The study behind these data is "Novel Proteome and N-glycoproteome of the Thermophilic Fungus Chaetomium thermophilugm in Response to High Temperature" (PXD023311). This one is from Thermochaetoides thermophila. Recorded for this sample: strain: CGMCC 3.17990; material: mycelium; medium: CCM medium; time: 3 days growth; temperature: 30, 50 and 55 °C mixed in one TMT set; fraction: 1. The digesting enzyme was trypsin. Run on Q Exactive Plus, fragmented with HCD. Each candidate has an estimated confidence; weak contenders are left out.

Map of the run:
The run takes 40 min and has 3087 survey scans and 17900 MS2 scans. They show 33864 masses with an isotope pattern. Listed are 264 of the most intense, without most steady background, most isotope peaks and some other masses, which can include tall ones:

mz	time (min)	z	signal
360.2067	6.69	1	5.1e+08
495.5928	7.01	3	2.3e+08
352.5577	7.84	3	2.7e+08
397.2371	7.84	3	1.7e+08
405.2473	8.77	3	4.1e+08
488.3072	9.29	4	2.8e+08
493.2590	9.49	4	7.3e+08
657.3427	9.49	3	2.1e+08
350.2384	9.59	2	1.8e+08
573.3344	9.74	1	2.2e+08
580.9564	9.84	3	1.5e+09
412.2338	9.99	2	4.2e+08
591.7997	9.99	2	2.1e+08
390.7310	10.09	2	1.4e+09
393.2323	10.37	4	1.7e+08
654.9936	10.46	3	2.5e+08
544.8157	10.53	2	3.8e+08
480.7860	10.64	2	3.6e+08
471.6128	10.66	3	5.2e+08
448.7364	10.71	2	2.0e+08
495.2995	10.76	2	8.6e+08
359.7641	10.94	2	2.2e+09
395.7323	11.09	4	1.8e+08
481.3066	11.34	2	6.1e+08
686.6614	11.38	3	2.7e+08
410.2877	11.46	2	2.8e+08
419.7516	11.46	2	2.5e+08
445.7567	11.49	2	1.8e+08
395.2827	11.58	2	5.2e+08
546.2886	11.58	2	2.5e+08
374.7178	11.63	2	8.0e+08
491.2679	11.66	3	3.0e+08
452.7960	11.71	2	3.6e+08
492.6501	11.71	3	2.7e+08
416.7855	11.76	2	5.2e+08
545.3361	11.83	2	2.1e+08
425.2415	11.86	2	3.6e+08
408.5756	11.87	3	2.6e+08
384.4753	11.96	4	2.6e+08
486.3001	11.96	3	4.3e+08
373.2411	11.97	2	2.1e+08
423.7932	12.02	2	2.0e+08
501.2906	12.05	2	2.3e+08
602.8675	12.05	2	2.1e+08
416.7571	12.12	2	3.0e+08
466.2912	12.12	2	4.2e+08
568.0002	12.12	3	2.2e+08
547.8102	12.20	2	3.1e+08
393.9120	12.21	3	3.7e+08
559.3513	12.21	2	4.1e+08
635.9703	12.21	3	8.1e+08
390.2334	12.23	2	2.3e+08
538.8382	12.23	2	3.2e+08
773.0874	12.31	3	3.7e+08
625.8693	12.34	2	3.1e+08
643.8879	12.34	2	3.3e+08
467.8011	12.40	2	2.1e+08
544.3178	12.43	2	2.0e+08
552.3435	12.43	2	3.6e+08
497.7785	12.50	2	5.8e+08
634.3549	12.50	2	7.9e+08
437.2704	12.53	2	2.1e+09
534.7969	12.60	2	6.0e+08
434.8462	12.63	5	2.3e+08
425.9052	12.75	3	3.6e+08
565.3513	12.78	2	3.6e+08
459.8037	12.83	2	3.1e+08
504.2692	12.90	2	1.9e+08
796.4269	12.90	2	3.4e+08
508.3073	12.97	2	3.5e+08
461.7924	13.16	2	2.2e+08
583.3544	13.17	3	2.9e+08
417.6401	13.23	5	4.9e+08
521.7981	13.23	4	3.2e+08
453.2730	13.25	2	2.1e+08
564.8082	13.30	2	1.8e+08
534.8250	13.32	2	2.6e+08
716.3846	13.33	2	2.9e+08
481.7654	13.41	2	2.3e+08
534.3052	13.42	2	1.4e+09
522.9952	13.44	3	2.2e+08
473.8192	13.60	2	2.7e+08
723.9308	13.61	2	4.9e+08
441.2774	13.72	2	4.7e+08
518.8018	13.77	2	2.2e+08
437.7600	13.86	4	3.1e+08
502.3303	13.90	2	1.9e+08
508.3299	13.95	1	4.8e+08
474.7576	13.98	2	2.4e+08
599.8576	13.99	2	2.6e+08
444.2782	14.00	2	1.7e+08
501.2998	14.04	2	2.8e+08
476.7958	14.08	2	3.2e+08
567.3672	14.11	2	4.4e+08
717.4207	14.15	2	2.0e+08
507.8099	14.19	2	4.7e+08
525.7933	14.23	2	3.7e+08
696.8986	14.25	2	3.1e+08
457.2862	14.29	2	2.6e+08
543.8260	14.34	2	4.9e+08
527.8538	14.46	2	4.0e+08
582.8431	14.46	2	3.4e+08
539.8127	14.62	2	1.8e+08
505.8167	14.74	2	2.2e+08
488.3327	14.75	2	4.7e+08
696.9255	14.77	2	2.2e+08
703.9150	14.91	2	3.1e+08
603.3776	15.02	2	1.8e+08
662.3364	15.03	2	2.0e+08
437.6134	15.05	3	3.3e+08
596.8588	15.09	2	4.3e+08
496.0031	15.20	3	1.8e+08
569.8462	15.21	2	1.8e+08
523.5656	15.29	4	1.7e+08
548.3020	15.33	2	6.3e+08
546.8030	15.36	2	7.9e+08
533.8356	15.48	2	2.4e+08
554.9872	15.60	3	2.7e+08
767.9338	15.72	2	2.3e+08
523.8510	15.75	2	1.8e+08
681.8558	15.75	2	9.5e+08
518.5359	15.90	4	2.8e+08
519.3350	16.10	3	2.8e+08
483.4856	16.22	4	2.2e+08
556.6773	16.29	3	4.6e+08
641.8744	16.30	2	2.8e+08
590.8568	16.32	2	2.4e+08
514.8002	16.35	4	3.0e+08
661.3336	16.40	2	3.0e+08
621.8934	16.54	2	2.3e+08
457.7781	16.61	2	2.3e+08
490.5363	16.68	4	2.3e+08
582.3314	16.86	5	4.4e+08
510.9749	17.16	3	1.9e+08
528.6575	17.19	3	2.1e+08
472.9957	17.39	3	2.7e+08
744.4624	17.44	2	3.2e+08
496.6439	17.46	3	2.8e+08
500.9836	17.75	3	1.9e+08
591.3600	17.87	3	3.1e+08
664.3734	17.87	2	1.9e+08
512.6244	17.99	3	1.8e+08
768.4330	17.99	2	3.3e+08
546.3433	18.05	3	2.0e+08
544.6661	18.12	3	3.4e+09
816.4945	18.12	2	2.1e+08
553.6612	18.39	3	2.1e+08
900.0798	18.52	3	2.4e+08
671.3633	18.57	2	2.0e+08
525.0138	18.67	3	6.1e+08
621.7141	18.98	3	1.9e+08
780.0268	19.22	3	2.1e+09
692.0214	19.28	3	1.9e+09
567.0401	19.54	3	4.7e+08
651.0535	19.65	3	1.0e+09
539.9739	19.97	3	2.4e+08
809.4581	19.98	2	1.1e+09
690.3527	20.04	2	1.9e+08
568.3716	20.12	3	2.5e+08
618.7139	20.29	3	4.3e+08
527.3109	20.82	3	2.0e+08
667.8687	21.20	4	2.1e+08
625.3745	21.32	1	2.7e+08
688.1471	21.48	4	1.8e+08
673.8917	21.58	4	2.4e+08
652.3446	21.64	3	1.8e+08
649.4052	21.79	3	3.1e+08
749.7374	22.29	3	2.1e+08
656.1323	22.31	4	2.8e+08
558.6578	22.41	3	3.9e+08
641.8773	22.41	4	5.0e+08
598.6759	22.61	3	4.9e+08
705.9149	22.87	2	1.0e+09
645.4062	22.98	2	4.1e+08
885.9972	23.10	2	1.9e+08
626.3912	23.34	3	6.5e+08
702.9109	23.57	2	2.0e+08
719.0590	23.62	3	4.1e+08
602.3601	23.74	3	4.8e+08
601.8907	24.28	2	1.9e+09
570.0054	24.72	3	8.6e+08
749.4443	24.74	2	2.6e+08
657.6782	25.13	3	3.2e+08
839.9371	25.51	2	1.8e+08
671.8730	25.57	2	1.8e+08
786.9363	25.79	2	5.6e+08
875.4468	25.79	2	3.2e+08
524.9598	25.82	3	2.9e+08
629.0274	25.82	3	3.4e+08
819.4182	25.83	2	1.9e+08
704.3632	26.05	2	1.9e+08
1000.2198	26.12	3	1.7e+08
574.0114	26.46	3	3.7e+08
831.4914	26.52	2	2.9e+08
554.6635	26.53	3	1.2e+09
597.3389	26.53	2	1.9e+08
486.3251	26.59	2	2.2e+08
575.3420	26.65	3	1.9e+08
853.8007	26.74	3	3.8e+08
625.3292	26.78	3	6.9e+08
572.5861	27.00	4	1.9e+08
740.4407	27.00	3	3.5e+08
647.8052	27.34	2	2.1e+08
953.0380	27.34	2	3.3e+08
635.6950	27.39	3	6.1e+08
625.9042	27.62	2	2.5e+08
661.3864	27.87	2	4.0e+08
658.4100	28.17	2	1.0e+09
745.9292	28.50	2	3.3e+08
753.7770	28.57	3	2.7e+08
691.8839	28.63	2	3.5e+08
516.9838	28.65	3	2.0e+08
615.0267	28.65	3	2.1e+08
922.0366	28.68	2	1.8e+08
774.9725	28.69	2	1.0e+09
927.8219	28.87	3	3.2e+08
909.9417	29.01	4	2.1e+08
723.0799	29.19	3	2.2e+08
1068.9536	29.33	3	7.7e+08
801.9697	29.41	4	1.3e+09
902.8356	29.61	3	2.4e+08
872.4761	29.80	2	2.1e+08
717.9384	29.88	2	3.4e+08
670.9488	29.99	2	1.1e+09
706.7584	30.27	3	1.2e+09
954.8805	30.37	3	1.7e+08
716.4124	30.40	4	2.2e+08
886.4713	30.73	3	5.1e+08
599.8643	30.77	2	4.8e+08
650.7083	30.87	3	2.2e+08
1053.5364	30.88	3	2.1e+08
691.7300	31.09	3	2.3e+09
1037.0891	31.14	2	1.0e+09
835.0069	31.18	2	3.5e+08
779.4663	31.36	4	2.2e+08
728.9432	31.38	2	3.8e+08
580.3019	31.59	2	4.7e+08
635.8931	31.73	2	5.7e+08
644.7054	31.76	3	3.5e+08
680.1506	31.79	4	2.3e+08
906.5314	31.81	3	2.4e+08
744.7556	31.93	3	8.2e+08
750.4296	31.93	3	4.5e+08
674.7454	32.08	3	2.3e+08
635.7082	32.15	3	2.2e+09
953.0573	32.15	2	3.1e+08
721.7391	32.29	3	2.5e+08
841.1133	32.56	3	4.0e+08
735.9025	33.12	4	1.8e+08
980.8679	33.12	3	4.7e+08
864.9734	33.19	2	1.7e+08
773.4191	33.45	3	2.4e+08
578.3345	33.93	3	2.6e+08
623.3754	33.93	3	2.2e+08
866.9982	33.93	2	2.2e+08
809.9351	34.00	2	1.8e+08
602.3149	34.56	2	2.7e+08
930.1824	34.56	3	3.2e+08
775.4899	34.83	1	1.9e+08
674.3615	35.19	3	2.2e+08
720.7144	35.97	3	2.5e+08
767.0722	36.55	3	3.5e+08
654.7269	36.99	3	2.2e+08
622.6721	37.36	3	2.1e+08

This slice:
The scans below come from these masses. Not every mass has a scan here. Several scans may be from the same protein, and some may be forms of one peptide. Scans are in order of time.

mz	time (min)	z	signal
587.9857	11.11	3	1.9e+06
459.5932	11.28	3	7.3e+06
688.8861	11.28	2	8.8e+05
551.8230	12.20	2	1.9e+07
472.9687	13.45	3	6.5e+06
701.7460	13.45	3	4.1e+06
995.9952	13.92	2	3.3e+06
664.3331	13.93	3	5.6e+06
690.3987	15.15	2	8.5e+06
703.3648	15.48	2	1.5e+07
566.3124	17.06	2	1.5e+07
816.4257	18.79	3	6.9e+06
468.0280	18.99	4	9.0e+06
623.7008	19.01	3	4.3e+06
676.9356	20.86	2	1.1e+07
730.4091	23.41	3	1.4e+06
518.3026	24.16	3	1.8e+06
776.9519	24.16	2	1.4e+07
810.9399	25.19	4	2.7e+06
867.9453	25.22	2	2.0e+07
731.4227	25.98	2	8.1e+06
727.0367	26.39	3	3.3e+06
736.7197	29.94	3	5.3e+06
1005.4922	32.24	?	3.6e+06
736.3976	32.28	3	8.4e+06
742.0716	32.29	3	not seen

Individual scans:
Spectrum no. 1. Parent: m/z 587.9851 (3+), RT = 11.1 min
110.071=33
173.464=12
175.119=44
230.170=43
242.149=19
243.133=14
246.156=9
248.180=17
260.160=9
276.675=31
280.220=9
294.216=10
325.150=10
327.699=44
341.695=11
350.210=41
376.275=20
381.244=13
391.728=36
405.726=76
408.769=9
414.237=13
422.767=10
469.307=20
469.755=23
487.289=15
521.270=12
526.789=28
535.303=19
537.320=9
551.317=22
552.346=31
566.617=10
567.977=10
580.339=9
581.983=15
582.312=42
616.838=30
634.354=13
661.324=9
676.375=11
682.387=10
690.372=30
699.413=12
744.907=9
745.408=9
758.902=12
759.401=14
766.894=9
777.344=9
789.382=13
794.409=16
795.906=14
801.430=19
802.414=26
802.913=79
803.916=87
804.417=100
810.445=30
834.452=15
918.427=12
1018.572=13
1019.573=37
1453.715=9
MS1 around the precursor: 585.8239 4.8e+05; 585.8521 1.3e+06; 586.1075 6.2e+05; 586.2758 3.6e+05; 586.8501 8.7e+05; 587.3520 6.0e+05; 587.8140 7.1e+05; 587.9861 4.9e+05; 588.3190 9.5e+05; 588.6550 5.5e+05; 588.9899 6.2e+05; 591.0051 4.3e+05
First choice: (+229.16)-K(+229.16)QEEQMFHAR, 0.99
From: GYF domain-containing protein (CTHT_0064880, G0SG34, Chaetomium thermophilum)
Explained peaks: 110.071: imm. H | 175.119: y1 | 230.170: intact tag | 246.156: y2 | 294.216: b1^2 | 422.767: b3^2 | 487.289: b4^2 | 551.317: b5^2 | 581.983: p-H2O^3 | 582.312: p-NH3^3 | 616.838: b6^2 | 661.324: y5 | 690.372: b7^2 | 758.902: b8^2 | 759.401: b8^2 iso1 | 789.382: y6 | 918.427: y7

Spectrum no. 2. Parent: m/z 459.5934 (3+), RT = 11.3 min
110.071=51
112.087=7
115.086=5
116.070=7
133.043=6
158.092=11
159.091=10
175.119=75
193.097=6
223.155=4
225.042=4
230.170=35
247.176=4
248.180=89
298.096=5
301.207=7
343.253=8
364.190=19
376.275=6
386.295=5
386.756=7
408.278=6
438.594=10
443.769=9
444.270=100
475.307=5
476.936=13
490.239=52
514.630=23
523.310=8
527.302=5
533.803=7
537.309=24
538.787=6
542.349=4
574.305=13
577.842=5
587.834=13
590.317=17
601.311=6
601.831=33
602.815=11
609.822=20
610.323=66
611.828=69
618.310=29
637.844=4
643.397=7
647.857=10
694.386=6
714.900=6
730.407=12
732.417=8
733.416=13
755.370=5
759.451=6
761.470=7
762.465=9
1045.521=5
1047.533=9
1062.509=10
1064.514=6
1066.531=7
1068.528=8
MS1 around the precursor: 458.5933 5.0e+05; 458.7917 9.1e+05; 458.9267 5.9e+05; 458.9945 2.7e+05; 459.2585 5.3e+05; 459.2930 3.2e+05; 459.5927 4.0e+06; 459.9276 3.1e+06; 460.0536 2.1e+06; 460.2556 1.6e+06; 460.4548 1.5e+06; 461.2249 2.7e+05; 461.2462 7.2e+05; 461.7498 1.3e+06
First choice: (+229.16)-ANK(+229.16)DWER, 0.95
From: Dephospho-CoA kinase-like protein (CTHT_0024520, G0S5E5, Chaetomium thermophilum)
Explained peaks: 112.087: imm. R-NH3 | 158.092: y1-NH3 | 159.091: imm. W | 175.119: y1 | 230.170: intact tag | 301.207: b1 | 386.756: b3^2 | 444.270: b4^2 | 490.239: y3 | 537.309: b5^2 | 538.787: y6^2 | 601.831: b6^2

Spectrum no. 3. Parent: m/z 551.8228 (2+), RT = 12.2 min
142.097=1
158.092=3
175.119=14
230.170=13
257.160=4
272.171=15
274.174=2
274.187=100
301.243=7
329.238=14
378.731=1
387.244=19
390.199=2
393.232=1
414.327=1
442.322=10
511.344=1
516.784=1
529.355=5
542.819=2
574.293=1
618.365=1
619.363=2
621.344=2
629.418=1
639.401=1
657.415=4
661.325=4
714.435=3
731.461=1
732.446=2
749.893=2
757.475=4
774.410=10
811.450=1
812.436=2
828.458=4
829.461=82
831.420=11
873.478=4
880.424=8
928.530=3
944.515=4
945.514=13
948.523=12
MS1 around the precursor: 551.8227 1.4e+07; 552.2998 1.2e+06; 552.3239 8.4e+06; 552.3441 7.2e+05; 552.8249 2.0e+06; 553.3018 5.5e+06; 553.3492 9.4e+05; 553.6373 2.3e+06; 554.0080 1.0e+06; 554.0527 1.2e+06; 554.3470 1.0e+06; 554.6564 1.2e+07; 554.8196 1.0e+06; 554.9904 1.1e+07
First choice: (+229.16)-VISQGDVR, 0.99
From: Dephospho-CoA kinase-like protein (CTHT_0024520, G0S5E5, Chaetomium thermophilum)
Explained peaks: 158.092: y1-NH3 | 175.119: y1 | 230.170: intact tag | 257.160: y2-NH3 | 274.187: y2 | 301.243: a1 | 329.238: b1 | 414.327: a2 | 442.322: b2 | 511.344: b3-H2O | 529.355: b3 | 542.819: p-H2O^2 | 574.293: y5 | 629.418: a4 | 639.401: b4-H2O | 657.415: b4 | 661.325: y6 | 714.435: b5 | 774.410: y7 | 811.450: b6-H2O | 812.436: b6-NH3 | 829.461: b6 | 928.530: b7

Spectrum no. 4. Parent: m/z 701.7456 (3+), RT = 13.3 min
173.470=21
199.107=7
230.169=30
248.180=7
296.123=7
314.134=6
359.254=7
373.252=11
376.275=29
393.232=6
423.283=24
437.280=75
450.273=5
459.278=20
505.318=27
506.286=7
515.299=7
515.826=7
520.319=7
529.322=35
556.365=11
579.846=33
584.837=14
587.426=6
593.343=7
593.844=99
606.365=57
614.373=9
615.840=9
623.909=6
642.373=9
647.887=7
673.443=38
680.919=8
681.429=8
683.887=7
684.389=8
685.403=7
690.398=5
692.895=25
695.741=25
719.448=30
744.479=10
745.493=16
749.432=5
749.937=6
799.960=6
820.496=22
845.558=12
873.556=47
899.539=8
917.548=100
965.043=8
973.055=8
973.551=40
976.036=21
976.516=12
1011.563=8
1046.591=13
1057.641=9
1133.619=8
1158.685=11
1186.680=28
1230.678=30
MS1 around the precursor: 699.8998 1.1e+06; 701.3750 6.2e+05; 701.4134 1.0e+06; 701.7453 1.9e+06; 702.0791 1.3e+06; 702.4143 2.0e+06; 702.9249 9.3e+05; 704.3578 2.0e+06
First choice: (+229.16)-K(+229.16)SAQPSEPTLTEK(+229.16), 0.99
From: GYF domain-containing protein (CTHT_0064880, G0SG34, Chaetomium thermophilum)
Explained peaks: 199.107: internal PT | 230.169: intact tag | 296.123: internal PSE-H2O | 314.134: internal PSE | 373.252: b3^2 | 376.275: y1 | 437.280: b4^2 | 450.273: y6-H2O^2 | 459.278: y6^2 | 505.318: y2 | 520.319: b6-H2O^2 | 529.322: b6^2 | 584.837: b7-H2O^2 | 587.426: b1 | 593.844: b7^2 | 606.365: y3 | 615.840: y9^2 | 642.373: b8^2 | 683.887: b9-H2O^2 | 684.389: b9-H2O^2 iso1 | 692.895: b9^2 | 695.741: p-H2O^3 | 719.448: y4 | 745.493: b3 | 749.432: b10^2 | 749.937: b10^2 iso1 | 799.960: b11^2 | 820.496: y5 | 845.558: a4 | 873.556: b4 | 899.539: y6-H2O | 917.548: y6 | 1046.591: y7 | 1057.641: b6 | 1133.619: y8 | 1158.685: a7 | 1186.680: b7 | 1230.678: y9

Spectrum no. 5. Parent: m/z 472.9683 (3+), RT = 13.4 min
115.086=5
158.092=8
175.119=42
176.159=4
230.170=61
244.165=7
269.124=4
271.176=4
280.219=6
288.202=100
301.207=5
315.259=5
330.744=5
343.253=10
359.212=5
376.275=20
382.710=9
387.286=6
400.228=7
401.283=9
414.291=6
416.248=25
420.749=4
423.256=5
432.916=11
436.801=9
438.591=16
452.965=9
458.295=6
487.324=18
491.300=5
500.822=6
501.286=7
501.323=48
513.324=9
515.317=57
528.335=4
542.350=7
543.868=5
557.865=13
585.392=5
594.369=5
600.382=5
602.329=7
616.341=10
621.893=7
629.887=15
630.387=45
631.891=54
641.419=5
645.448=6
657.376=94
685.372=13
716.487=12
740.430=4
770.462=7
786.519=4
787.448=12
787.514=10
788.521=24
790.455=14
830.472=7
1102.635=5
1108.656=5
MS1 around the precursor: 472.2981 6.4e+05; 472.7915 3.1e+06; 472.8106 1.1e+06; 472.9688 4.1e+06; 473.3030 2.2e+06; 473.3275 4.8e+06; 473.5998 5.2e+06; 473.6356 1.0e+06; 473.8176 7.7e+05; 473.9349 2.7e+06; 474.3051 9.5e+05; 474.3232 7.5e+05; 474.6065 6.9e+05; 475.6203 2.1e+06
First choice: (+229.16)-K(+229.16)TLAEIQR, 0.99
From: GYF domain-containing protein (CTHT_0064880, G0SG34, Chaetomium thermophilum)
Explained peaks: 158.092: y1-NH3 | 175.119: y1 | 230.170: intact tag | 401.283: b3^2 | 436.801: b4^2 | 501.323: b5^2 | 557.865: b6^2 | 616.341: y5 | 621.893: b7^2 | 830.472: y7

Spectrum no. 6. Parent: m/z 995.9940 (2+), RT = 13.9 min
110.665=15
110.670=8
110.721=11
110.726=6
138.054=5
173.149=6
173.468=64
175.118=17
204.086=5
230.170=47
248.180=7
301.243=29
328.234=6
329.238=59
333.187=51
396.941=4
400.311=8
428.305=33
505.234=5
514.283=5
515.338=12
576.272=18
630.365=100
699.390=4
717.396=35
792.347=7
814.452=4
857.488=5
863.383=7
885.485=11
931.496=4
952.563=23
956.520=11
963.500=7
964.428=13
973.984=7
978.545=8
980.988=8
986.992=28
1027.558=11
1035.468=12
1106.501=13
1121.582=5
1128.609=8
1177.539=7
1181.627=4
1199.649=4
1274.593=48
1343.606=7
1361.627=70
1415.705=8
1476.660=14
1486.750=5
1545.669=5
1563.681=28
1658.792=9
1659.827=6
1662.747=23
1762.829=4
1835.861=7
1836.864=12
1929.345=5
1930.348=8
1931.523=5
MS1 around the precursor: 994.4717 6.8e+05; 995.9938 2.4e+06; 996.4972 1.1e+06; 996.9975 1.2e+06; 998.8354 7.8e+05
First choice: (+229.16)-VVSDSPAAATASEAGDSAR, 0.99
From: Arylalkylamine N-acetyltransferase-like protein (CTHT_0029640, G0S8E9, Chaetomium thermophilum)
Explained peaks: 175.118: y1 | 230.170: intact tag | 301.243: a1 | 329.238: b1 | 333.187: y3 | 400.311: a2 | 428.305: b2 | 505.234: y5 | 515.338: b3 | 576.272: y6 | 630.365: b4 | 699.390: b5-H2O | 717.396: b5 | 792.347: y8 | 814.452: b6 | 857.488: a7 | 863.383: y9 | 885.485: b7 | 956.520: b8 | 964.428: y10 | 986.992: p-H2O^2 | 1027.558: b9 | 1035.468: y11 | 1106.501: y12 | 1128.609: b10 | 1177.539: y13 | 1181.627: b11-H2O | 1199.649: b11 | 1274.593: y14 | 1343.606: y15-H2O | 1361.627: y15 | 1415.705: b13 | 1476.660: y16 | 1486.750: b14 | 1545.669: y17-H2O | 1563.681: y17 | 1658.792: b16 | 1662.747: y18

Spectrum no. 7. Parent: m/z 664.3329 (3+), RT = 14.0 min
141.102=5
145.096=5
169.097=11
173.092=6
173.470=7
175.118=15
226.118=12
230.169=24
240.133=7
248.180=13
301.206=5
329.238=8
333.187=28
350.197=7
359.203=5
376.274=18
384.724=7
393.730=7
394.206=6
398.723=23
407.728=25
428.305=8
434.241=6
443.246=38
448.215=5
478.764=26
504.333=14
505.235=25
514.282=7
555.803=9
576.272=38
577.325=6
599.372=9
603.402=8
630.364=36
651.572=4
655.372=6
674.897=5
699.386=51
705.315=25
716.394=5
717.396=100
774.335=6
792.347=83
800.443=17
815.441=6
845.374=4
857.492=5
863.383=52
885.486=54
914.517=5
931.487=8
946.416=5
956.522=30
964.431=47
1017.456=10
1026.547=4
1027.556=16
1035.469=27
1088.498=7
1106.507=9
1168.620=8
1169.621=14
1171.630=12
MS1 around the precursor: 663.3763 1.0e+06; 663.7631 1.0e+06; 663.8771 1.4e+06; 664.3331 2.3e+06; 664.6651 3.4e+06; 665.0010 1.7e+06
The same neutral mass as scan 6, in a different charge state and at about the same time. Shared peaks include that scan's y3, y5, y6, y8, y9, y10, y11 and y12.
First choice: (+229.16)-VVSDSPAAATASEAGDSAR, 0.99
From: Arylalkylamine N-acetyltransferase-like protein (CTHT_0029640, G0S8E9, Chaetomium thermophilum)
Explained peaks: 141.102: internal PA-CO | 145.096: internal AT-CO | 169.097: internal PA | 173.092: internal AT | 175.118: y1 | 230.169: intact tag | 240.133: internal PAA | 329.238: b1 | 333.187: y3 | 428.305: b2 | 448.215: y4 | 505.235: y5 | 576.272: y6 | 630.364: b4 | 699.386: b5-H2O | 705.315: y7 | 717.396: b5 | 774.335: y8-H2O | 792.347: y8 | 845.374: y9-H2O | 857.492: a7 | 863.383: y9 | 885.486: b7 | 946.416: y10-H2O | 956.522: b8 | 964.431: y10 | 1017.456: y11-H2O | 1027.556: b9 | 1035.469: y11 | 1088.498: y12-H2O | 1106.507: y12

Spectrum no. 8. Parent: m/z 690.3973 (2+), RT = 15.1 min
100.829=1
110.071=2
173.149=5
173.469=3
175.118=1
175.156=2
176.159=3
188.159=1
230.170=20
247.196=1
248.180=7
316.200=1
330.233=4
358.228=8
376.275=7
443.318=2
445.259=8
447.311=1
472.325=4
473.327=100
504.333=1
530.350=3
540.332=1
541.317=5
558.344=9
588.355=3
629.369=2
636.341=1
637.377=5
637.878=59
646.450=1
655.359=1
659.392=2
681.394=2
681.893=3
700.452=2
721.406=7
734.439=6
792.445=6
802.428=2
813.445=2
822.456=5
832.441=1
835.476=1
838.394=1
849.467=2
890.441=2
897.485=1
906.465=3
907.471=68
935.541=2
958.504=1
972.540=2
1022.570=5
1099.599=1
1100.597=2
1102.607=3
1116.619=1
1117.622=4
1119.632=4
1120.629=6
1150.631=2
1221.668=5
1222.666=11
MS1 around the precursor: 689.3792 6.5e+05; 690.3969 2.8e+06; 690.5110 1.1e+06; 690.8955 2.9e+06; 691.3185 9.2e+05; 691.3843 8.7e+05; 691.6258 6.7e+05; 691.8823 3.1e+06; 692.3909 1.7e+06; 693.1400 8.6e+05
First choice: (+229.16)-QSIYADPK(+229.16), 0.99
From: Homoserine o-acetyltransferase-like protein (CTHT_0038000, G0S892, Chaetomium thermophilum)
Explained peaks: 230.170: intact tag | 330.233: a1 | 358.228: b1 | 376.275: y1 | 445.259: b2 | 473.327: y2 | 530.350: a3 | 540.332: b3-H2O | 541.317: b3-NH3 | 558.344: b3 | 588.355: y3 | 659.392: y4 | 681.394: p-H2O^2 | 681.893: p-H2O^2 iso1 | 721.406: b4 | 792.445: b5 | 822.456: y5 | 890.441: b6-NH3 | 907.471: b6 | 935.541: y6 | 1022.570: y7

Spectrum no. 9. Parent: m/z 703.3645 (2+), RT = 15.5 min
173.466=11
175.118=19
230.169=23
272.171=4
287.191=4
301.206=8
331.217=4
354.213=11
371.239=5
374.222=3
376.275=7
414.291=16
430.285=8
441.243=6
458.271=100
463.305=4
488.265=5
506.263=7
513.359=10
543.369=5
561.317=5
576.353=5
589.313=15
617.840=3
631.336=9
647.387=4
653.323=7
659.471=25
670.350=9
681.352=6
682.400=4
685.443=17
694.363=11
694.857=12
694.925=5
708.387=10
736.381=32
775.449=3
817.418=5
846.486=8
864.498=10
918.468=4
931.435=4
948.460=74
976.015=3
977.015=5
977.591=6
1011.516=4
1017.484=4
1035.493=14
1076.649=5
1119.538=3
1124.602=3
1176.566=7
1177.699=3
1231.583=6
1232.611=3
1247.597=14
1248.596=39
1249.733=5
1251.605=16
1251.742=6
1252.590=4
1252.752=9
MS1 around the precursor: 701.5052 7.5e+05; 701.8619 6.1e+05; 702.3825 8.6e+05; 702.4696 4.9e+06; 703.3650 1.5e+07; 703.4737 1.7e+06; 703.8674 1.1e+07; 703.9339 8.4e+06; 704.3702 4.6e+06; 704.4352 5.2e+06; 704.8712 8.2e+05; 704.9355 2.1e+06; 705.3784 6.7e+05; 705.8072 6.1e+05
First choice: (+229.16)-GSNTFPDSPVR, 0.99
From: Guanine nucleotide exchange factor synembryn-like protein (CTHT_0058870, G0SCZ0, Chaetomium thermophilum)
Explained peaks: 175.118: y1 | 230.169: intact tag | 287.191: b1 | 354.213: y3-NH3 | 371.239: y3 | 374.222: b2 | 441.243: y4-NH3 | 458.271: y4 | 488.265: b3 | 561.317: a4 | 589.313: b4 | 653.323: y6-NH3 | 670.350: y6 | 694.363: p-H2O^2 | 694.857: p-NH3^2 | 708.387: a5 | 736.381: b5 | 817.418: y7 | 918.468: y8 | 931.435: b7-NH3 | 948.460: b7 | 1017.484: b8-H2O | 1035.493: b8 | 1119.538: y10

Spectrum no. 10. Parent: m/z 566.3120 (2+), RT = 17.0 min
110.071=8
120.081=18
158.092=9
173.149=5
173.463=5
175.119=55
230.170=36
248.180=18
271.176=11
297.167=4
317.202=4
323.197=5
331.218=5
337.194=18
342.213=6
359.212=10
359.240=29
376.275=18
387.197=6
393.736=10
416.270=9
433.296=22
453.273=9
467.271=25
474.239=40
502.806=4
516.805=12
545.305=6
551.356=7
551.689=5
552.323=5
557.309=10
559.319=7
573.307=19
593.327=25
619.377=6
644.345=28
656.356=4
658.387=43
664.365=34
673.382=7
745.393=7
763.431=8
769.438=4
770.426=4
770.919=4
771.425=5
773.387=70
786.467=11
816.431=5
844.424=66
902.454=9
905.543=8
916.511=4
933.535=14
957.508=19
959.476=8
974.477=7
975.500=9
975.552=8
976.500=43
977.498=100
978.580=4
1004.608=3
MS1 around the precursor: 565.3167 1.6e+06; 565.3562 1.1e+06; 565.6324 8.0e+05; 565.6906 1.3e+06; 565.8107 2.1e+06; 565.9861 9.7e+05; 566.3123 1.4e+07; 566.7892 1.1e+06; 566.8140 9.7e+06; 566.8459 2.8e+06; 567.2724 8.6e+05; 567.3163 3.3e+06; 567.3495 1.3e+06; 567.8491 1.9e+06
First choice: (+229.16)-EDVAEALR, 0.99
From: Formate dehydrogenase (FDH, G0SGU4, Chaetomium thermophilum)
Explained peaks: 158.092: y1-NH3 | 175.119: y1 | 230.170: intact tag | 271.176: y2-NH3 | 331.218: a1 | 342.213: y3-NH3 | 359.212: b1 | 359.240: y3 | 474.239: b2 | 557.309: p-H2O^2 | 559.319: y5 | 573.307: b3 | 644.345: b4 | 658.387: y6 | 745.393: a5 | 773.387: b5 | 816.431: a6 | 844.424: b6 | 957.508: b7

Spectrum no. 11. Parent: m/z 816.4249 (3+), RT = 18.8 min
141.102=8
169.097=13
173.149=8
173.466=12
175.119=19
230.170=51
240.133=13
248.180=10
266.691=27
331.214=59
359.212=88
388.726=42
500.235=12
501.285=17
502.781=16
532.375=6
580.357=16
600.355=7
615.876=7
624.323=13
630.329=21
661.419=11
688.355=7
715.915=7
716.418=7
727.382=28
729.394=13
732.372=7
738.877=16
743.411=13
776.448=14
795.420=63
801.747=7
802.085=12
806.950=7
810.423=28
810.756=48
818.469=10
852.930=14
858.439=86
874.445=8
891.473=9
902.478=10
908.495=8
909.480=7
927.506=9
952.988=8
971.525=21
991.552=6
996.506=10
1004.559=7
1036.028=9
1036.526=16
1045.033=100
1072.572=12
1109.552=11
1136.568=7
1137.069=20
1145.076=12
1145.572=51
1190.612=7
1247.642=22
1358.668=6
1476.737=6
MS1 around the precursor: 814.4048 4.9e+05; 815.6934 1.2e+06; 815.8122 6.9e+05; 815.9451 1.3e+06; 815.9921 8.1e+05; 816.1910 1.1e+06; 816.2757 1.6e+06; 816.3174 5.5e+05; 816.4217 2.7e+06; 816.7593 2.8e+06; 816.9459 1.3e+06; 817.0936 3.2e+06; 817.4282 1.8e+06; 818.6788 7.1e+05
First choice: (+229.16)-EPSSIDLTQGGELDDEK(+229.16)R, 0.99
From: Nucleoporin SEH1 (SEH1, G0S450, Chaetomium thermophilum)
Explained peaks: 175.119: y1 | 230.170: intact tag | 266.691: y2^2 | 331.214: y3^2 | 359.212: b1 | 388.726: y4^2 | 500.235: internal PSSID | 502.781: y6^2 | 532.375: y2 | 624.323: y9^2 | 630.329: b4 | 661.419: y3 | 688.355: y10^2 | 738.877: y11^2 | 743.411: b5 | 776.448: y4 | 795.420: y12^2 | 810.423: p-H2O^3 | 810.756: p-NH3^3 | 852.930: y13^2 | 858.439: b6 | 874.445: y5-NH3 | 891.473: y5 | 909.480: y14^2 | 952.988: y15^2 | 971.525: b7 | 996.506: y16^2 | 1004.559: y6 | 1036.028: y17-H2O^2 | 1036.526: y17-NH3^2 | 1045.033: y17^2 | 1072.572: b8 | 1137.069: b17^2 | 1190.612: y8 | 1247.642: y9 | 1358.668: y10-NH3 | 1476.737: y11

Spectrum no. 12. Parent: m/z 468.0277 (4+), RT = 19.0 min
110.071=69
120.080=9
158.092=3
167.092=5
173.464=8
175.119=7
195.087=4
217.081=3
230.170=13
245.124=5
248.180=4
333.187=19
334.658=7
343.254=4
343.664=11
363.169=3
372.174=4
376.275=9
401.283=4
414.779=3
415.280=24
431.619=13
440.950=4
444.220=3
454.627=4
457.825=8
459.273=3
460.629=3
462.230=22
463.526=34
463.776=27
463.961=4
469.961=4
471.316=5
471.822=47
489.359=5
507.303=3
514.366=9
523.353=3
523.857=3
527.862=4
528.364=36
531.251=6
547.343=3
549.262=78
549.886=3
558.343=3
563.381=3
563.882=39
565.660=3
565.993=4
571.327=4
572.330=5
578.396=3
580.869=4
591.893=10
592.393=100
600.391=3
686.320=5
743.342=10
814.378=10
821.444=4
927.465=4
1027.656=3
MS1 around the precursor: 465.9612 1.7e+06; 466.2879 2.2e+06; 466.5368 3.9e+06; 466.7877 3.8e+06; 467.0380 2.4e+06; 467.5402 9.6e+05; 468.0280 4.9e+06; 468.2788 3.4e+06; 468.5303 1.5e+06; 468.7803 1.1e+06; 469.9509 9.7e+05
First choice: (+229.16)-IK(+229.16)ELLAGHSEASR, 0.99
From: Ribosomal protein L9 domain-containing protein (CTHT_0010280, G0S0J9, Chaetomium thermophilum)
Explained peaks: 110.071: imm. H | 158.092: y1-NH3 | 167.092: internal GH-CO | 175.119: y1 | 195.087: internal GH | 217.081: internal SE | 230.170: intact tag | 245.124: y2-NH3 | 333.187: y3 | 334.658: y6-H2O^2 | 343.254: b1 | 343.664: y6^2 | 363.169: y7-H2O^2 | 372.174: y7^2 | 415.280: b3^2 | 440.950: b8^3 | 444.220: y4-H2O | 462.230: y4 | 463.526: p-H2O^4 | 463.776: p-NH3^4 | 469.961: b9^3 | 471.822: b4^2 | 528.364: b5^2 | 531.251: y5-H2O | 549.262: y5 | 563.882: b6^2 | 565.660: b12^3 | 565.993: b12^3 iso1 | 592.393: b7^2 | 600.391: internal K(+229.16)EL | 686.320: y6 | 743.342: y7 | 814.378: y8 | 927.465: y9

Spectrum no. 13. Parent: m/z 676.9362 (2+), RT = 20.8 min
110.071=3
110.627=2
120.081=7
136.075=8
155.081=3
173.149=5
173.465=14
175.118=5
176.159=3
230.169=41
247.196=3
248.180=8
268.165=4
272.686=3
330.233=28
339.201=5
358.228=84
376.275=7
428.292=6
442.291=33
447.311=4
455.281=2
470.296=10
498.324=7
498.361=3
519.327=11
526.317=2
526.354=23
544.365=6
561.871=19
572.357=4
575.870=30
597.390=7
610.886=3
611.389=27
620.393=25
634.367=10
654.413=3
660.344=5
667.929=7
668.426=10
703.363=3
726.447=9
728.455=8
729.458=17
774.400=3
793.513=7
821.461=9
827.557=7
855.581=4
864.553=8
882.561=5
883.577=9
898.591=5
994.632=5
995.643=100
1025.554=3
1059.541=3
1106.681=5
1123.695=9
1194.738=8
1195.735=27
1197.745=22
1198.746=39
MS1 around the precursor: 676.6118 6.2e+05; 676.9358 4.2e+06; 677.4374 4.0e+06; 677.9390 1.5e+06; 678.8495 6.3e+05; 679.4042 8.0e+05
First choice: (+229.16)-QPAK(+229.16)PGLAL, 0.95
From: Arylalkylamine N-acetyltransferase-like protein (CTHT_0029640, G0S8E9, Chaetomium thermophilum)
Explained peaks: 155.081: internal PG | 230.169: intact tag | 268.165: internal PGL | 330.233: a1 | 339.201: internal PGLA | 358.228: b1 | 442.291: b4^2 | 455.281: b2 | 470.296: y5 | 498.324: y8^2 | 519.327: b6^2 | 526.317: b3 | 526.354: internal PAK(+229.16) | 575.870: b7^2 | 611.389: b8^2 | 667.929: p-H2O^2 | 668.426: p-NH3^2 | 793.513: internal PAK(+229.16)PGL | 827.557: y6 | 855.581: a4 | 883.577: b4 | 898.591: y7 | 995.643: y8

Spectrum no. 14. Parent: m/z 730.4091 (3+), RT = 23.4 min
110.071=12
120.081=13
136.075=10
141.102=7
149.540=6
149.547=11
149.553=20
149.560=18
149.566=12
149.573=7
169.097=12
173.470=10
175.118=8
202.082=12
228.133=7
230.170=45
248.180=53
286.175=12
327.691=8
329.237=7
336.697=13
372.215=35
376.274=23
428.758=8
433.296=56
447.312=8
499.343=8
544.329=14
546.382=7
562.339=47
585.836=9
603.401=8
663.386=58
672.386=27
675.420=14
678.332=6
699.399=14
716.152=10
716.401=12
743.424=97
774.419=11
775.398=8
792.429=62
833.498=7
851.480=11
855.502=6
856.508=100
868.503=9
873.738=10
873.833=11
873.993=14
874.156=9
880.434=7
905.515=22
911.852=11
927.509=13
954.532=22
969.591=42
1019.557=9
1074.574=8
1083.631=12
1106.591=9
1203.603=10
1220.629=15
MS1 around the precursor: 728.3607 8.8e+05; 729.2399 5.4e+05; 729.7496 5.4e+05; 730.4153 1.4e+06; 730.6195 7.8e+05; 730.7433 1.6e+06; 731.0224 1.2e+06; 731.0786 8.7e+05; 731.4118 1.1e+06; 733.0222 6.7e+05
First choice: (+229.16)-VNTQALINSNLETE(+57.02)K(+229.16), 0.75
From: PH domain-containing protein (CTHT_0043960, G0S8Z2, Chaetomium thermophilum), if the peptide is right
Explained peaks: 202.082: internal NS | 228.133: internal IN | 230.170: intact tag | 329.237: b1 | 376.274: y1 | 544.329: b3 | 562.339: y2 | 663.386: y3 | 672.386: b4 | 743.424: b5 | 774.419: y4-H2O | 775.398: y4-NH3 | 792.429: y4 | 856.508: b6 | 905.515: y5 | 969.591: b7 | 1019.557: y6 | 1083.631: b8 | 1106.591: y7 | 1203.603: y8-NH3 | 1220.629: y8

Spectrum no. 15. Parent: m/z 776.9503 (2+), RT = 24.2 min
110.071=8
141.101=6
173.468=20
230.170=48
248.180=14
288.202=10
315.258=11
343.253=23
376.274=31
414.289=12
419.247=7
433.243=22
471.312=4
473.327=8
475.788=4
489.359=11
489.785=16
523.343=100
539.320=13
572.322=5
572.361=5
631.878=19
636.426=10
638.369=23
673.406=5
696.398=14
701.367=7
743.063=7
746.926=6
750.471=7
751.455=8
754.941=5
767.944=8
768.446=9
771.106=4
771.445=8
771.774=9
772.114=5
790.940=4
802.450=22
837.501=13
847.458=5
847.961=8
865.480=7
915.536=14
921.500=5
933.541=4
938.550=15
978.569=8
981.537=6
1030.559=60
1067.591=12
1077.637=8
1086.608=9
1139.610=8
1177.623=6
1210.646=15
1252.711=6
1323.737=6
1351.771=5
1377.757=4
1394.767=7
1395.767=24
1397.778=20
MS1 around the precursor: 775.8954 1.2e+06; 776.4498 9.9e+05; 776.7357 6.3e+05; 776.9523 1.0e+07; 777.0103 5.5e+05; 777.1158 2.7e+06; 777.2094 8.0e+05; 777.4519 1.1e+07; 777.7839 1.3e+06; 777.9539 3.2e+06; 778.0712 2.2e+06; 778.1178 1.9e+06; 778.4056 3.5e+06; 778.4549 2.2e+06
First choice: (+229.16)-LAGTTELN(+0.98)FK(+229.16), 0.99
From: PH domain-containing protein (CTHT_0043960, G0S8Z2, Chaetomium thermophilum)
Explained peaks: 230.170: intact tag | 315.258: a1 | 343.253: b1 | 376.274: y1 | 414.289: b2 | 471.312: b3 | 523.343: y2 | 572.361: b4 | 638.369: y3 | 673.406: b5 | 751.455: y4 | 767.944: p-H2O^2 | 768.446: p-NH3^2 | 802.450: b6 | 915.536: b7 | 981.537: y6 | 1030.559: b8 | 1139.610: y8 | 1177.623: b9 | 1210.646: y9

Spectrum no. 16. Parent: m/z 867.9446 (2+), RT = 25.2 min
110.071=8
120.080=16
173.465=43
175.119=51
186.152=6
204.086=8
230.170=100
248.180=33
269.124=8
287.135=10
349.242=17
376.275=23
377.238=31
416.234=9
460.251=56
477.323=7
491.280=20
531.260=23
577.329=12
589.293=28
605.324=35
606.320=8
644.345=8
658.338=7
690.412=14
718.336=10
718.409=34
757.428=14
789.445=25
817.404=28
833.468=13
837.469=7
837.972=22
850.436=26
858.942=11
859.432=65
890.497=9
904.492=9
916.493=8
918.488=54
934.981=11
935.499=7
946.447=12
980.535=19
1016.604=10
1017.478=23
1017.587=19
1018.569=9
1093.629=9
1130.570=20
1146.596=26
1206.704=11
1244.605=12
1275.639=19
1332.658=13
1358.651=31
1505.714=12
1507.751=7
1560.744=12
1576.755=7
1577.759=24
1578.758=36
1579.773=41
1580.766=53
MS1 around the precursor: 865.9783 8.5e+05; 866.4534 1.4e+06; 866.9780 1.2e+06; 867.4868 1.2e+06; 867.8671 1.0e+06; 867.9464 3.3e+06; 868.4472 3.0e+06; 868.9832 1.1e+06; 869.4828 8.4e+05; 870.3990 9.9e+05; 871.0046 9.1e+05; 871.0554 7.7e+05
First choice: (+229.16)-FNNLAEVEEGVER, 0.99
From: Uricase (CTHT_0071370, G0SFM4, Chaetomium thermophilum)
Explained peaks: 120.080: imm. F | 175.119: y1 | 230.170: intact tag | 287.135: y2-NH3 | 349.242: a1 | 377.238: b1 | 460.251: y4 | 491.280: b2 | 577.329: a3 | 589.293: y5 | 605.324: b3 | 690.412: a4 | 718.336: y6 | 718.409: b4 | 789.445: b5 | 817.404: y7 | 858.942: p-H2O^2 | 859.432: p-NH3^2 | 890.497: a6 | 918.488: b6 | 946.447: y8 | 1017.478: y9 | 1130.570: y10 | 1146.596: b8 | 1244.605: y11 | 1275.639: b9 | 1332.658: b10 | 1358.651: y12

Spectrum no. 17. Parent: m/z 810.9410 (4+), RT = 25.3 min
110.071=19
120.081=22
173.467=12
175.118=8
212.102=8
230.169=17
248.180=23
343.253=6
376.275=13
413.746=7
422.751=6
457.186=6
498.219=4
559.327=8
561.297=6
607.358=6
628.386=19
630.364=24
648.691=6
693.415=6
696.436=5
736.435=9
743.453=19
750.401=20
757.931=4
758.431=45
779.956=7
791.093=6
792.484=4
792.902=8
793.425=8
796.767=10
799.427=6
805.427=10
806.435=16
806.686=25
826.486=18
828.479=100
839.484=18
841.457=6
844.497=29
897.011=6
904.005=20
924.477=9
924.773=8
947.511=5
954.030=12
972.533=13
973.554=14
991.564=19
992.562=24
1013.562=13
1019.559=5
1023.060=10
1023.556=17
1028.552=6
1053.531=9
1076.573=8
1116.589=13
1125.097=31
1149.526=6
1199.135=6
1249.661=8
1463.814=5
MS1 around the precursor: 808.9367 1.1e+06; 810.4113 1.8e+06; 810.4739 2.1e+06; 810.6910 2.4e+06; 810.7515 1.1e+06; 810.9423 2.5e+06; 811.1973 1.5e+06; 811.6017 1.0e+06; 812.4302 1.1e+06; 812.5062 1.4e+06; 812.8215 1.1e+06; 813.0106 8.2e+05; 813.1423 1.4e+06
First choice: (+229.16)-TVEAITFPNMNHPSTK(+229.16)PLIEGSLER selected as M+1, 0.99
From: PH domain-containing protein (CTHT_0043960, G0S8Z2, Chaetomium thermophilum)
Explained peaks: 110.071: imm. H | 120.081: imm. F | 175.118: y1 | 212.102: internal PN | 230.169: intact tag | 457.186: internal PNMN | 559.327: b3 | 561.297: y5 | 630.364: b4 | 736.435: y11^2 | 743.453: b5 | 750.401: y18^3 | 779.956: y12^2 | 792.902: b12^2 | 799.427: y19^3 | 806.435: p-NH3^4 | 806.686: p-NH3^4 iso1 | 826.486: b6-H2O | 828.479: y13^2 | 844.497: b6 | 897.011: y14^2 | 954.030: y15^2 | 973.554: b7-H2O | 991.564: b7 | 992.562: b7 iso1 | 1013.562: y9 | 1019.559: y16^2 | 1076.573: y17^2 | 1116.589: y18-NH3^2 | 1125.097: y18^2

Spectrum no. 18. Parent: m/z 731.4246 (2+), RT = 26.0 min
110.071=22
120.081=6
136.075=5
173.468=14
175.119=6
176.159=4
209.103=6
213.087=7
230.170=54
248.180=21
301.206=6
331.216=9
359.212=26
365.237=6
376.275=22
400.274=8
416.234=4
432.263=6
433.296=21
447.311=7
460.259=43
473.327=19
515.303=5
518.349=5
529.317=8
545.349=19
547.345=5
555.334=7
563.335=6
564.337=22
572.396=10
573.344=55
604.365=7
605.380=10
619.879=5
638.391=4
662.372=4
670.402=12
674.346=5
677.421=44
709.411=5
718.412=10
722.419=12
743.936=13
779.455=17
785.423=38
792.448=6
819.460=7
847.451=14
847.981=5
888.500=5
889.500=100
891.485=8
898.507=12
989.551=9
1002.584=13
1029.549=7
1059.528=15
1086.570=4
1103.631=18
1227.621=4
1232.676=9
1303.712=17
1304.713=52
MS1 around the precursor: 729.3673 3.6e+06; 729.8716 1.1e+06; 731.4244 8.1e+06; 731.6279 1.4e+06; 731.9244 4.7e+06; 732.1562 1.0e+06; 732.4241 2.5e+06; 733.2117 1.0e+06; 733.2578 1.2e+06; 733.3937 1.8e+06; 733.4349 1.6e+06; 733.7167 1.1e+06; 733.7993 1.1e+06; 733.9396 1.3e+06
First choice: (+229.16)-ETLPDIMGK(+229.16), 0.99
From: Homoserine o-acetyltransferase-like protein (CTHT_0038000, G0S892, Chaetomium thermophilum)
Explained peaks: 213.087: internal PD | 230.170: intact tag | 331.216: a1 | 359.212: b1 | 376.275: y1 | 432.263: a2 | 433.296: y2 | 460.259: b2 | 545.349: a3 | 555.334: b3-H2O | 564.337: y3 | 573.344: b3 | 670.402: b4 | 677.421: y4 | 722.419: p-H2O^2 | 785.423: b5 | 792.448: y5 | 889.500: y6 | 898.507: b6 | 1002.584: y7 | 1029.549: b7 | 1086.570: b8 | 1103.631: y8

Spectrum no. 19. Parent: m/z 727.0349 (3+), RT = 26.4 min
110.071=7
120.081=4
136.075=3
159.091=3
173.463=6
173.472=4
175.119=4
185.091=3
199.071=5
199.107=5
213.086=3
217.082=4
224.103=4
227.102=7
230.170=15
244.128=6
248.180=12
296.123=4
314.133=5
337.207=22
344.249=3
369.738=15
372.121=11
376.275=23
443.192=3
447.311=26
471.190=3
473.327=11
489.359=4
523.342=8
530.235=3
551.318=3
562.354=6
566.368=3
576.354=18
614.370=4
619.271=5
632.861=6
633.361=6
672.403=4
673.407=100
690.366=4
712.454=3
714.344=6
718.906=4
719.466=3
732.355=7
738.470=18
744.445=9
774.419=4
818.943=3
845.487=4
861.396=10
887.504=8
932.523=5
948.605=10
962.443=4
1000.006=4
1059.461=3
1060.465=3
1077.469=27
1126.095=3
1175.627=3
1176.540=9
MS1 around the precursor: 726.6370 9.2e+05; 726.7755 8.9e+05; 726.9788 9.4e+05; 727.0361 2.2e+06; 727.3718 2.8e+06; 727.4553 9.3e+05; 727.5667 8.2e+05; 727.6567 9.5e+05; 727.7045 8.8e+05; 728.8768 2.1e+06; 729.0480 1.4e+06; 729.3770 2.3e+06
First choice: DPTFGTLETDVASTAPEAK(+229.16), 0.99
From: Ribosomal protein L9 domain-containing protein (CTHT_0010280, G0S0J9, Chaetomium thermophilum)
Explained peaks: 120.081: imm. F | 185.091: a2 | 199.071: internal TD-H2O | 199.107: internal PT | 213.086: b2 | 217.082: internal TD | 227.102: internal PE | 230.170: intact tag | 296.123: b3-H2O | 314.133: b3 | 337.207: y4^2 | 376.275: y1 | 443.192: b4-H2O | 447.311: y2 | 576.354: y3 | 619.271: b6 | 673.407: y4 | 714.344: b7-H2O | 732.355: b7 | 744.445: y5 | 845.487: y6 | 861.396: b8 | 932.523: y7 | 962.443: b9 | 1059.461: b10-H2O | 1060.465: b10-H2O iso1 | 1077.469: b10 | 1176.540: b11

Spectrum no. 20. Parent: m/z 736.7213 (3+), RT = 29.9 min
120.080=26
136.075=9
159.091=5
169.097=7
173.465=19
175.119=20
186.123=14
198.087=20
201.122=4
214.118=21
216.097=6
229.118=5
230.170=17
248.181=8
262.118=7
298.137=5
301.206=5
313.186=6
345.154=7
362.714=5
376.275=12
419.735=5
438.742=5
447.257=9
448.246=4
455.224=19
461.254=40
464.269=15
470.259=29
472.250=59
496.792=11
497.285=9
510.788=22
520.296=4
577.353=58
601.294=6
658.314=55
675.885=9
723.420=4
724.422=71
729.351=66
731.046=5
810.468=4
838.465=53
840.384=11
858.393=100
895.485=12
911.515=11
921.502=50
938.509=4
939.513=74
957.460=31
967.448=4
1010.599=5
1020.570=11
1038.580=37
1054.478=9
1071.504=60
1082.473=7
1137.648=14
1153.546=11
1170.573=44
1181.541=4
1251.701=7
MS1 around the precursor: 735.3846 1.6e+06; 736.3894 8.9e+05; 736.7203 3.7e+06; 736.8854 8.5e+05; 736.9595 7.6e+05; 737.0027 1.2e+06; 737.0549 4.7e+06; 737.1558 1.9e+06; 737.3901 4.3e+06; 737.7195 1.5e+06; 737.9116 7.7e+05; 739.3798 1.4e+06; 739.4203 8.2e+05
First choice: (+229.16)-AYLFNTVVNVEAGEPAER, 0.99
From: Protein yippee-like (CTHT_0027340, G0S6Y7, Chaetomium thermophilum)
Explained peaks: 120.080: imm. F | 136.075: imm. Y | 169.097: internal PA | 175.119: y1 | 186.123: internal VN-CO | 198.087: internal NT-H2O | 201.122: internal TV | 214.118: internal VN | 216.097: internal NT | 229.118: internal VE | 230.170: intact tag | 262.118: internal FN | 298.137: internal EPA | 301.206: b1 | 313.186: internal VVN | 455.224: y4-NH3 | 464.269: b2 | 472.250: y4 | 577.353: b3 | 601.294: y5 | 658.314: y6 | 724.422: b4 | 729.351: y7 | 731.046: p-NH3^3 | 810.468: a5 | 838.465: b5 | 840.384: y8-H2O | 858.393: y8 | 911.515: a6 | 921.502: b6-H2O | 939.513: b6 | 957.460: y9 | 1020.570: b7-H2O | 1038.580: b7 | 1054.478: y10-NH3 | 1071.504: y10 | 1137.648: b8 | 1153.546: y11-NH3 | 1170.573: y11 | 1251.701: b9

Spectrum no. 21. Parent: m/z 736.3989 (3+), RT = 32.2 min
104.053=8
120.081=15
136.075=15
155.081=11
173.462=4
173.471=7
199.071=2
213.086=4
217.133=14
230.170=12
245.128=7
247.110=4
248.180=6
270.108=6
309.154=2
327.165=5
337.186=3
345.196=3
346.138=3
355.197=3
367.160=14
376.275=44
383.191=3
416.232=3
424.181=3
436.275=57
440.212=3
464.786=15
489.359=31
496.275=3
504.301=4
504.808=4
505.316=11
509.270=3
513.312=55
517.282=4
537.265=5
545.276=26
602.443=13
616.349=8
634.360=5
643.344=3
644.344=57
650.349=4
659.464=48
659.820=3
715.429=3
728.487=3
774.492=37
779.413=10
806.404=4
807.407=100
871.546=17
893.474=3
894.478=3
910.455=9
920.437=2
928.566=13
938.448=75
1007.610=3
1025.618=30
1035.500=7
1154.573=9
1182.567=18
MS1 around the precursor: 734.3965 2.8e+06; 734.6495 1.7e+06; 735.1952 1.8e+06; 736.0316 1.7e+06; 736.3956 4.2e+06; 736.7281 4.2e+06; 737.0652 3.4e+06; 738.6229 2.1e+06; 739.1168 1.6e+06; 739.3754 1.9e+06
First choice: (+229.16)-DAEVYMPFPGPN(+0.98)GLIK(+229.16), 0.99
From: Uricase (CTHT_0071370, G0SFM4, Chaetomium thermophilum)
Explained peaks: 104.053: imm. M | 120.081: imm. F | 136.075: imm. Y | 155.081: internal PG | 213.086: internal PN(+0.98) | 217.133: internal PF-CO | 230.170: intact tag | 245.128: internal PF | 270.108: internal GPN(+0.98) | 345.196: b1 | 367.160: internal PGPN(+0.98) | 376.275: y1 | 383.191: internal PN(+0.98)GL | 416.232: b2 | 424.181: internal PGPN(+0.98)G | 436.275: y6^2 | 464.786: y7^2 | 489.359: y2 | 496.275: internal PN(+0.98)GLI | 513.312: y8^2 | 517.282: a3 | 537.265: internal PGPN(+0.98)GL | 545.276: b3 | 602.443: y3 | 616.349: a4 | 644.344: b4 | 659.464: y4 | 774.492: y5 | 779.413: a5 | 807.407: b5 | 871.546: y6 | 910.455: a6 | 920.437: b6-H2O | 928.566: y7 | 938.448: b6 | 1025.618: y8 | 1035.500: b7 | 1154.573: a8 | 1182.567: b8

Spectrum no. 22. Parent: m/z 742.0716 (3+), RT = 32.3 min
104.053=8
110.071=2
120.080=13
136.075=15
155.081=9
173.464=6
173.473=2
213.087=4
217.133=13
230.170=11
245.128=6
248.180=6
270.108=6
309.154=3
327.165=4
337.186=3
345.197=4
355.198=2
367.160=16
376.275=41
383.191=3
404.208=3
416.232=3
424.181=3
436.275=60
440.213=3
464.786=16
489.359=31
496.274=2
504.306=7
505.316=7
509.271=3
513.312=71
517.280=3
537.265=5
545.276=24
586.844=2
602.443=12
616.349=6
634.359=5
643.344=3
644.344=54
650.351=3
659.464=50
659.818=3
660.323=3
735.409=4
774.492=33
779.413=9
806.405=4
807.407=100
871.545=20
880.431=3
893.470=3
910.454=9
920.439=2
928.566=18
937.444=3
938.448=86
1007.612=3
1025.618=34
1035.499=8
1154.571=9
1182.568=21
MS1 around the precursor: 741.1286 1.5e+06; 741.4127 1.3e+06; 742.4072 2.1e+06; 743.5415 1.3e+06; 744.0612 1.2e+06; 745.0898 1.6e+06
First choice: (+229.16)-DAEVYM(+15.99)PFPGPN(+0.98)GLIK(+229.16) selected as M+1, 0.90
From: Uricase (CTHT_0071370, G0SFM4, Chaetomium thermophilum)
Explained peaks: 104.053: imm. M | 120.080: imm. F | 136.075: imm. Y | 155.081: internal PG | 213.087: internal PN(+0.98) | 217.133: internal PF-CO | 230.170: intact tag | 245.128: internal PF | 270.108: internal GPN(+0.98) | 345.197: b1 | 367.160: internal PGPN(+0.98) | 376.275: y1 | 383.191: internal PN(+0.98)GL | 416.232: b2 | 424.181: internal PGPN(+0.98)G | 436.275: y6^2 | 464.786: y7^2 | 489.359: y2 | 496.274: internal PN(+0.98)GLI | 513.312: y8^2 | 517.280: a3 | 537.265: internal PGPN(+0.98)GL | 545.276: b3 | 586.844: y9^2 | 602.443: y3 | 616.349: a4 | 644.344: b4 | 659.464: y4 | 774.492: y5 | 779.413: a5 | 807.407: b5 | 871.545: y6 | 928.566: y7 | 1025.618: y8

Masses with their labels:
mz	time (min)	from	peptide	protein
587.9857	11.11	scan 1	(+229.16)-K(+229.16)QEEQMFHAR	GYF domain-containing protein (G0SG34)
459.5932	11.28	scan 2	(+229.16)-ANK(+229.16)DWER	Dephospho-CoA kinase-like protein (G0S5E5)
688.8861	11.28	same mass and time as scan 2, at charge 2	(+229.16)-ANK(+229.16)DWER	Dephospho-CoA kinase-like protein (G0S5E5)
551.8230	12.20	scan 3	(+229.16)-VISQGDVR	Dephospho-CoA kinase-like protein (G0S5E5)
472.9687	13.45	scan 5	(+229.16)-K(+229.16)TLAEIQR	GYF domain-containing protein (G0SG34)
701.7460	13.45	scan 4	(+229.16)-K(+229.16)SAQPSEPTLTEK(+229.16)	GYF domain-containing protein (G0SG34)
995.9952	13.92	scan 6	(+229.16)-VVSDSPAAATASEAGDSAR	Arylalkylamine N-acetyltransferase-like protein (G0S8E9)
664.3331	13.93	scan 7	(+229.16)-VVSDSPAAATASEAGDSAR	Arylalkylamine N-acetyltransferase-like protein (G0S8E9)
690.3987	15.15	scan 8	(+229.16)-QSIYADPK(+229.16)	Homoserine o-acetyltransferase-like protein (G0S892)
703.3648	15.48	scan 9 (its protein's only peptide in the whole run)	(+229.16)-GSNTFPDSPVR	Guanine nucleotide exchange factor synembryn-like protein (G0SCZ0) (rests on one peptide)
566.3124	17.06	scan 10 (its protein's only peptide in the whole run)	(+229.16)-EDVAEALR	FDH (rests on one peptide)
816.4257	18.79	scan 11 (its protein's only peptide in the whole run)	(+229.16)-EPSSIDLTQGGELDDEK(+229.16)R	SEH1 (rests on one peptide)
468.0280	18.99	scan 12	(+229.16)-IK(+229.16)ELLAGHSEASR	Ribosomal protein L9 domain-containing protein (G0S0J9)
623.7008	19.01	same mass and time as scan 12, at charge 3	(+229.16)-IK(+229.16)ELLAGHSEASR	Ribosomal protein L9 domain-containing protein (G0S0J9)
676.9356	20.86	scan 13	(+229.16)-QPAK(+229.16)PGLAL	Arylalkylamine N-acetyltransferase-like protein (G0S8E9)
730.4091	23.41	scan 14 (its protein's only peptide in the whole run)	(+229.16)-VNTQALINSNLETE(+57.02)K(+229.16) (uncertain)	PH domain-containing protein (G0S8Z2), if the peptide is right (rests on one peptide)
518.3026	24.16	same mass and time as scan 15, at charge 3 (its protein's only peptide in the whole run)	(+229.16)-LAGTTELN(+0.98)FK(+229.16)	PH domain-containing protein (G0S8Z2) (rests on one peptide)
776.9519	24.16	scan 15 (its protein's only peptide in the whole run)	(+229.16)-LAGTTELN(+0.98)FK(+229.16)	PH domain-containing protein (G0S8Z2) (rests on one peptide)
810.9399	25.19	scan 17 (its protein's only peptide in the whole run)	(+229.16)-TVEAITFPNMNHPSTK(+229.16)PLIEGSLER selected as M+1	PH domain-containing protein (G0S8Z2) (rests on one peptide)
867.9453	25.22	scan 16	(+229.16)-FNNLAEVEEGVER	Uricase (G0SFM4)
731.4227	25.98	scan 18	(+229.16)-ETLPDIMGK(+229.16)	Homoserine o-acetyltransferase-like protein (G0S892)
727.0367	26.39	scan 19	DPTFGTLETDVASTAPEAK(+229.16)	Ribosomal protein L9 domain-containing protein (G0S0J9)
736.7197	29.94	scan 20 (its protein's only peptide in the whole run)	(+229.16)-AYLFNTVVNVEAGEPAER	Protein yippee-like (G0S6Y7) (rests on one peptide)
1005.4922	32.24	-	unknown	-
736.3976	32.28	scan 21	(+229.16)-DAEVYMPFPGPN(+0.98)GLIK(+229.16)	Uricase (G0SFM4)
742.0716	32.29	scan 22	(+229.16)-DAEVYM(+15.99)PFPGPN(+0.98)GLIK(+229.16) selected as M+1	Uricase (G0SFM4)

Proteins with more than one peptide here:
- Scans 1, 4 and 5: 3 peptides of GYF domain-containing protein (CTHT_0064880, G0SG34, Chaetomium thermophilum). These scans cover residues 821-830, 1088-1100 and 1265-1272 of its 1505 residues.
- Scans 2 and 3: 2 peptides of Dephospho-CoA kinase-like protein (CTHT_0024520, G0S5E5, Chaetomium thermophilum). These scans cover residues 182-189 and 265-271 of its 276 residues.
- Scans 6, 7 and 13: 2 peptides of Arylalkylamine N-acetyltransferase-like protein (CTHT_0029640, G0S8E9, Chaetomium thermophilum). These scans cover residues 2-20 and 334-342 of its 342 residues.
- Scans 8 and 18: 2 peptides of Homoserine o-acetyltransferase-like protein (CTHT_0038000, G0S892, Chaetomium thermophilum). These scans cover residues 212-219 and 453-461 of its 491 residues.
- Scans 12 and 19: 2 peptides of Ribosomal protein L9 domain-containing protein (CTHT_0010280, G0S0J9, Chaetomium thermophilum). These scans cover residues 113-131 and 213-225 of its 303 residues.
- Scans 15 and 17: 2 peptides of PH domain-containing protein (CTHT_0043960, G0S8Z2, Chaetomium thermophilum). These scans cover residues 349-373 and 445-454 of its 550 residues. Scan 14 may belong here too.
- Scans 16, 21 and 22: 2 peptides of Uricase (CTHT_0071370, G0SFM4, Chaetomium thermophilum). These scans cover residues 191-203 and 274-289 of its 295 residues.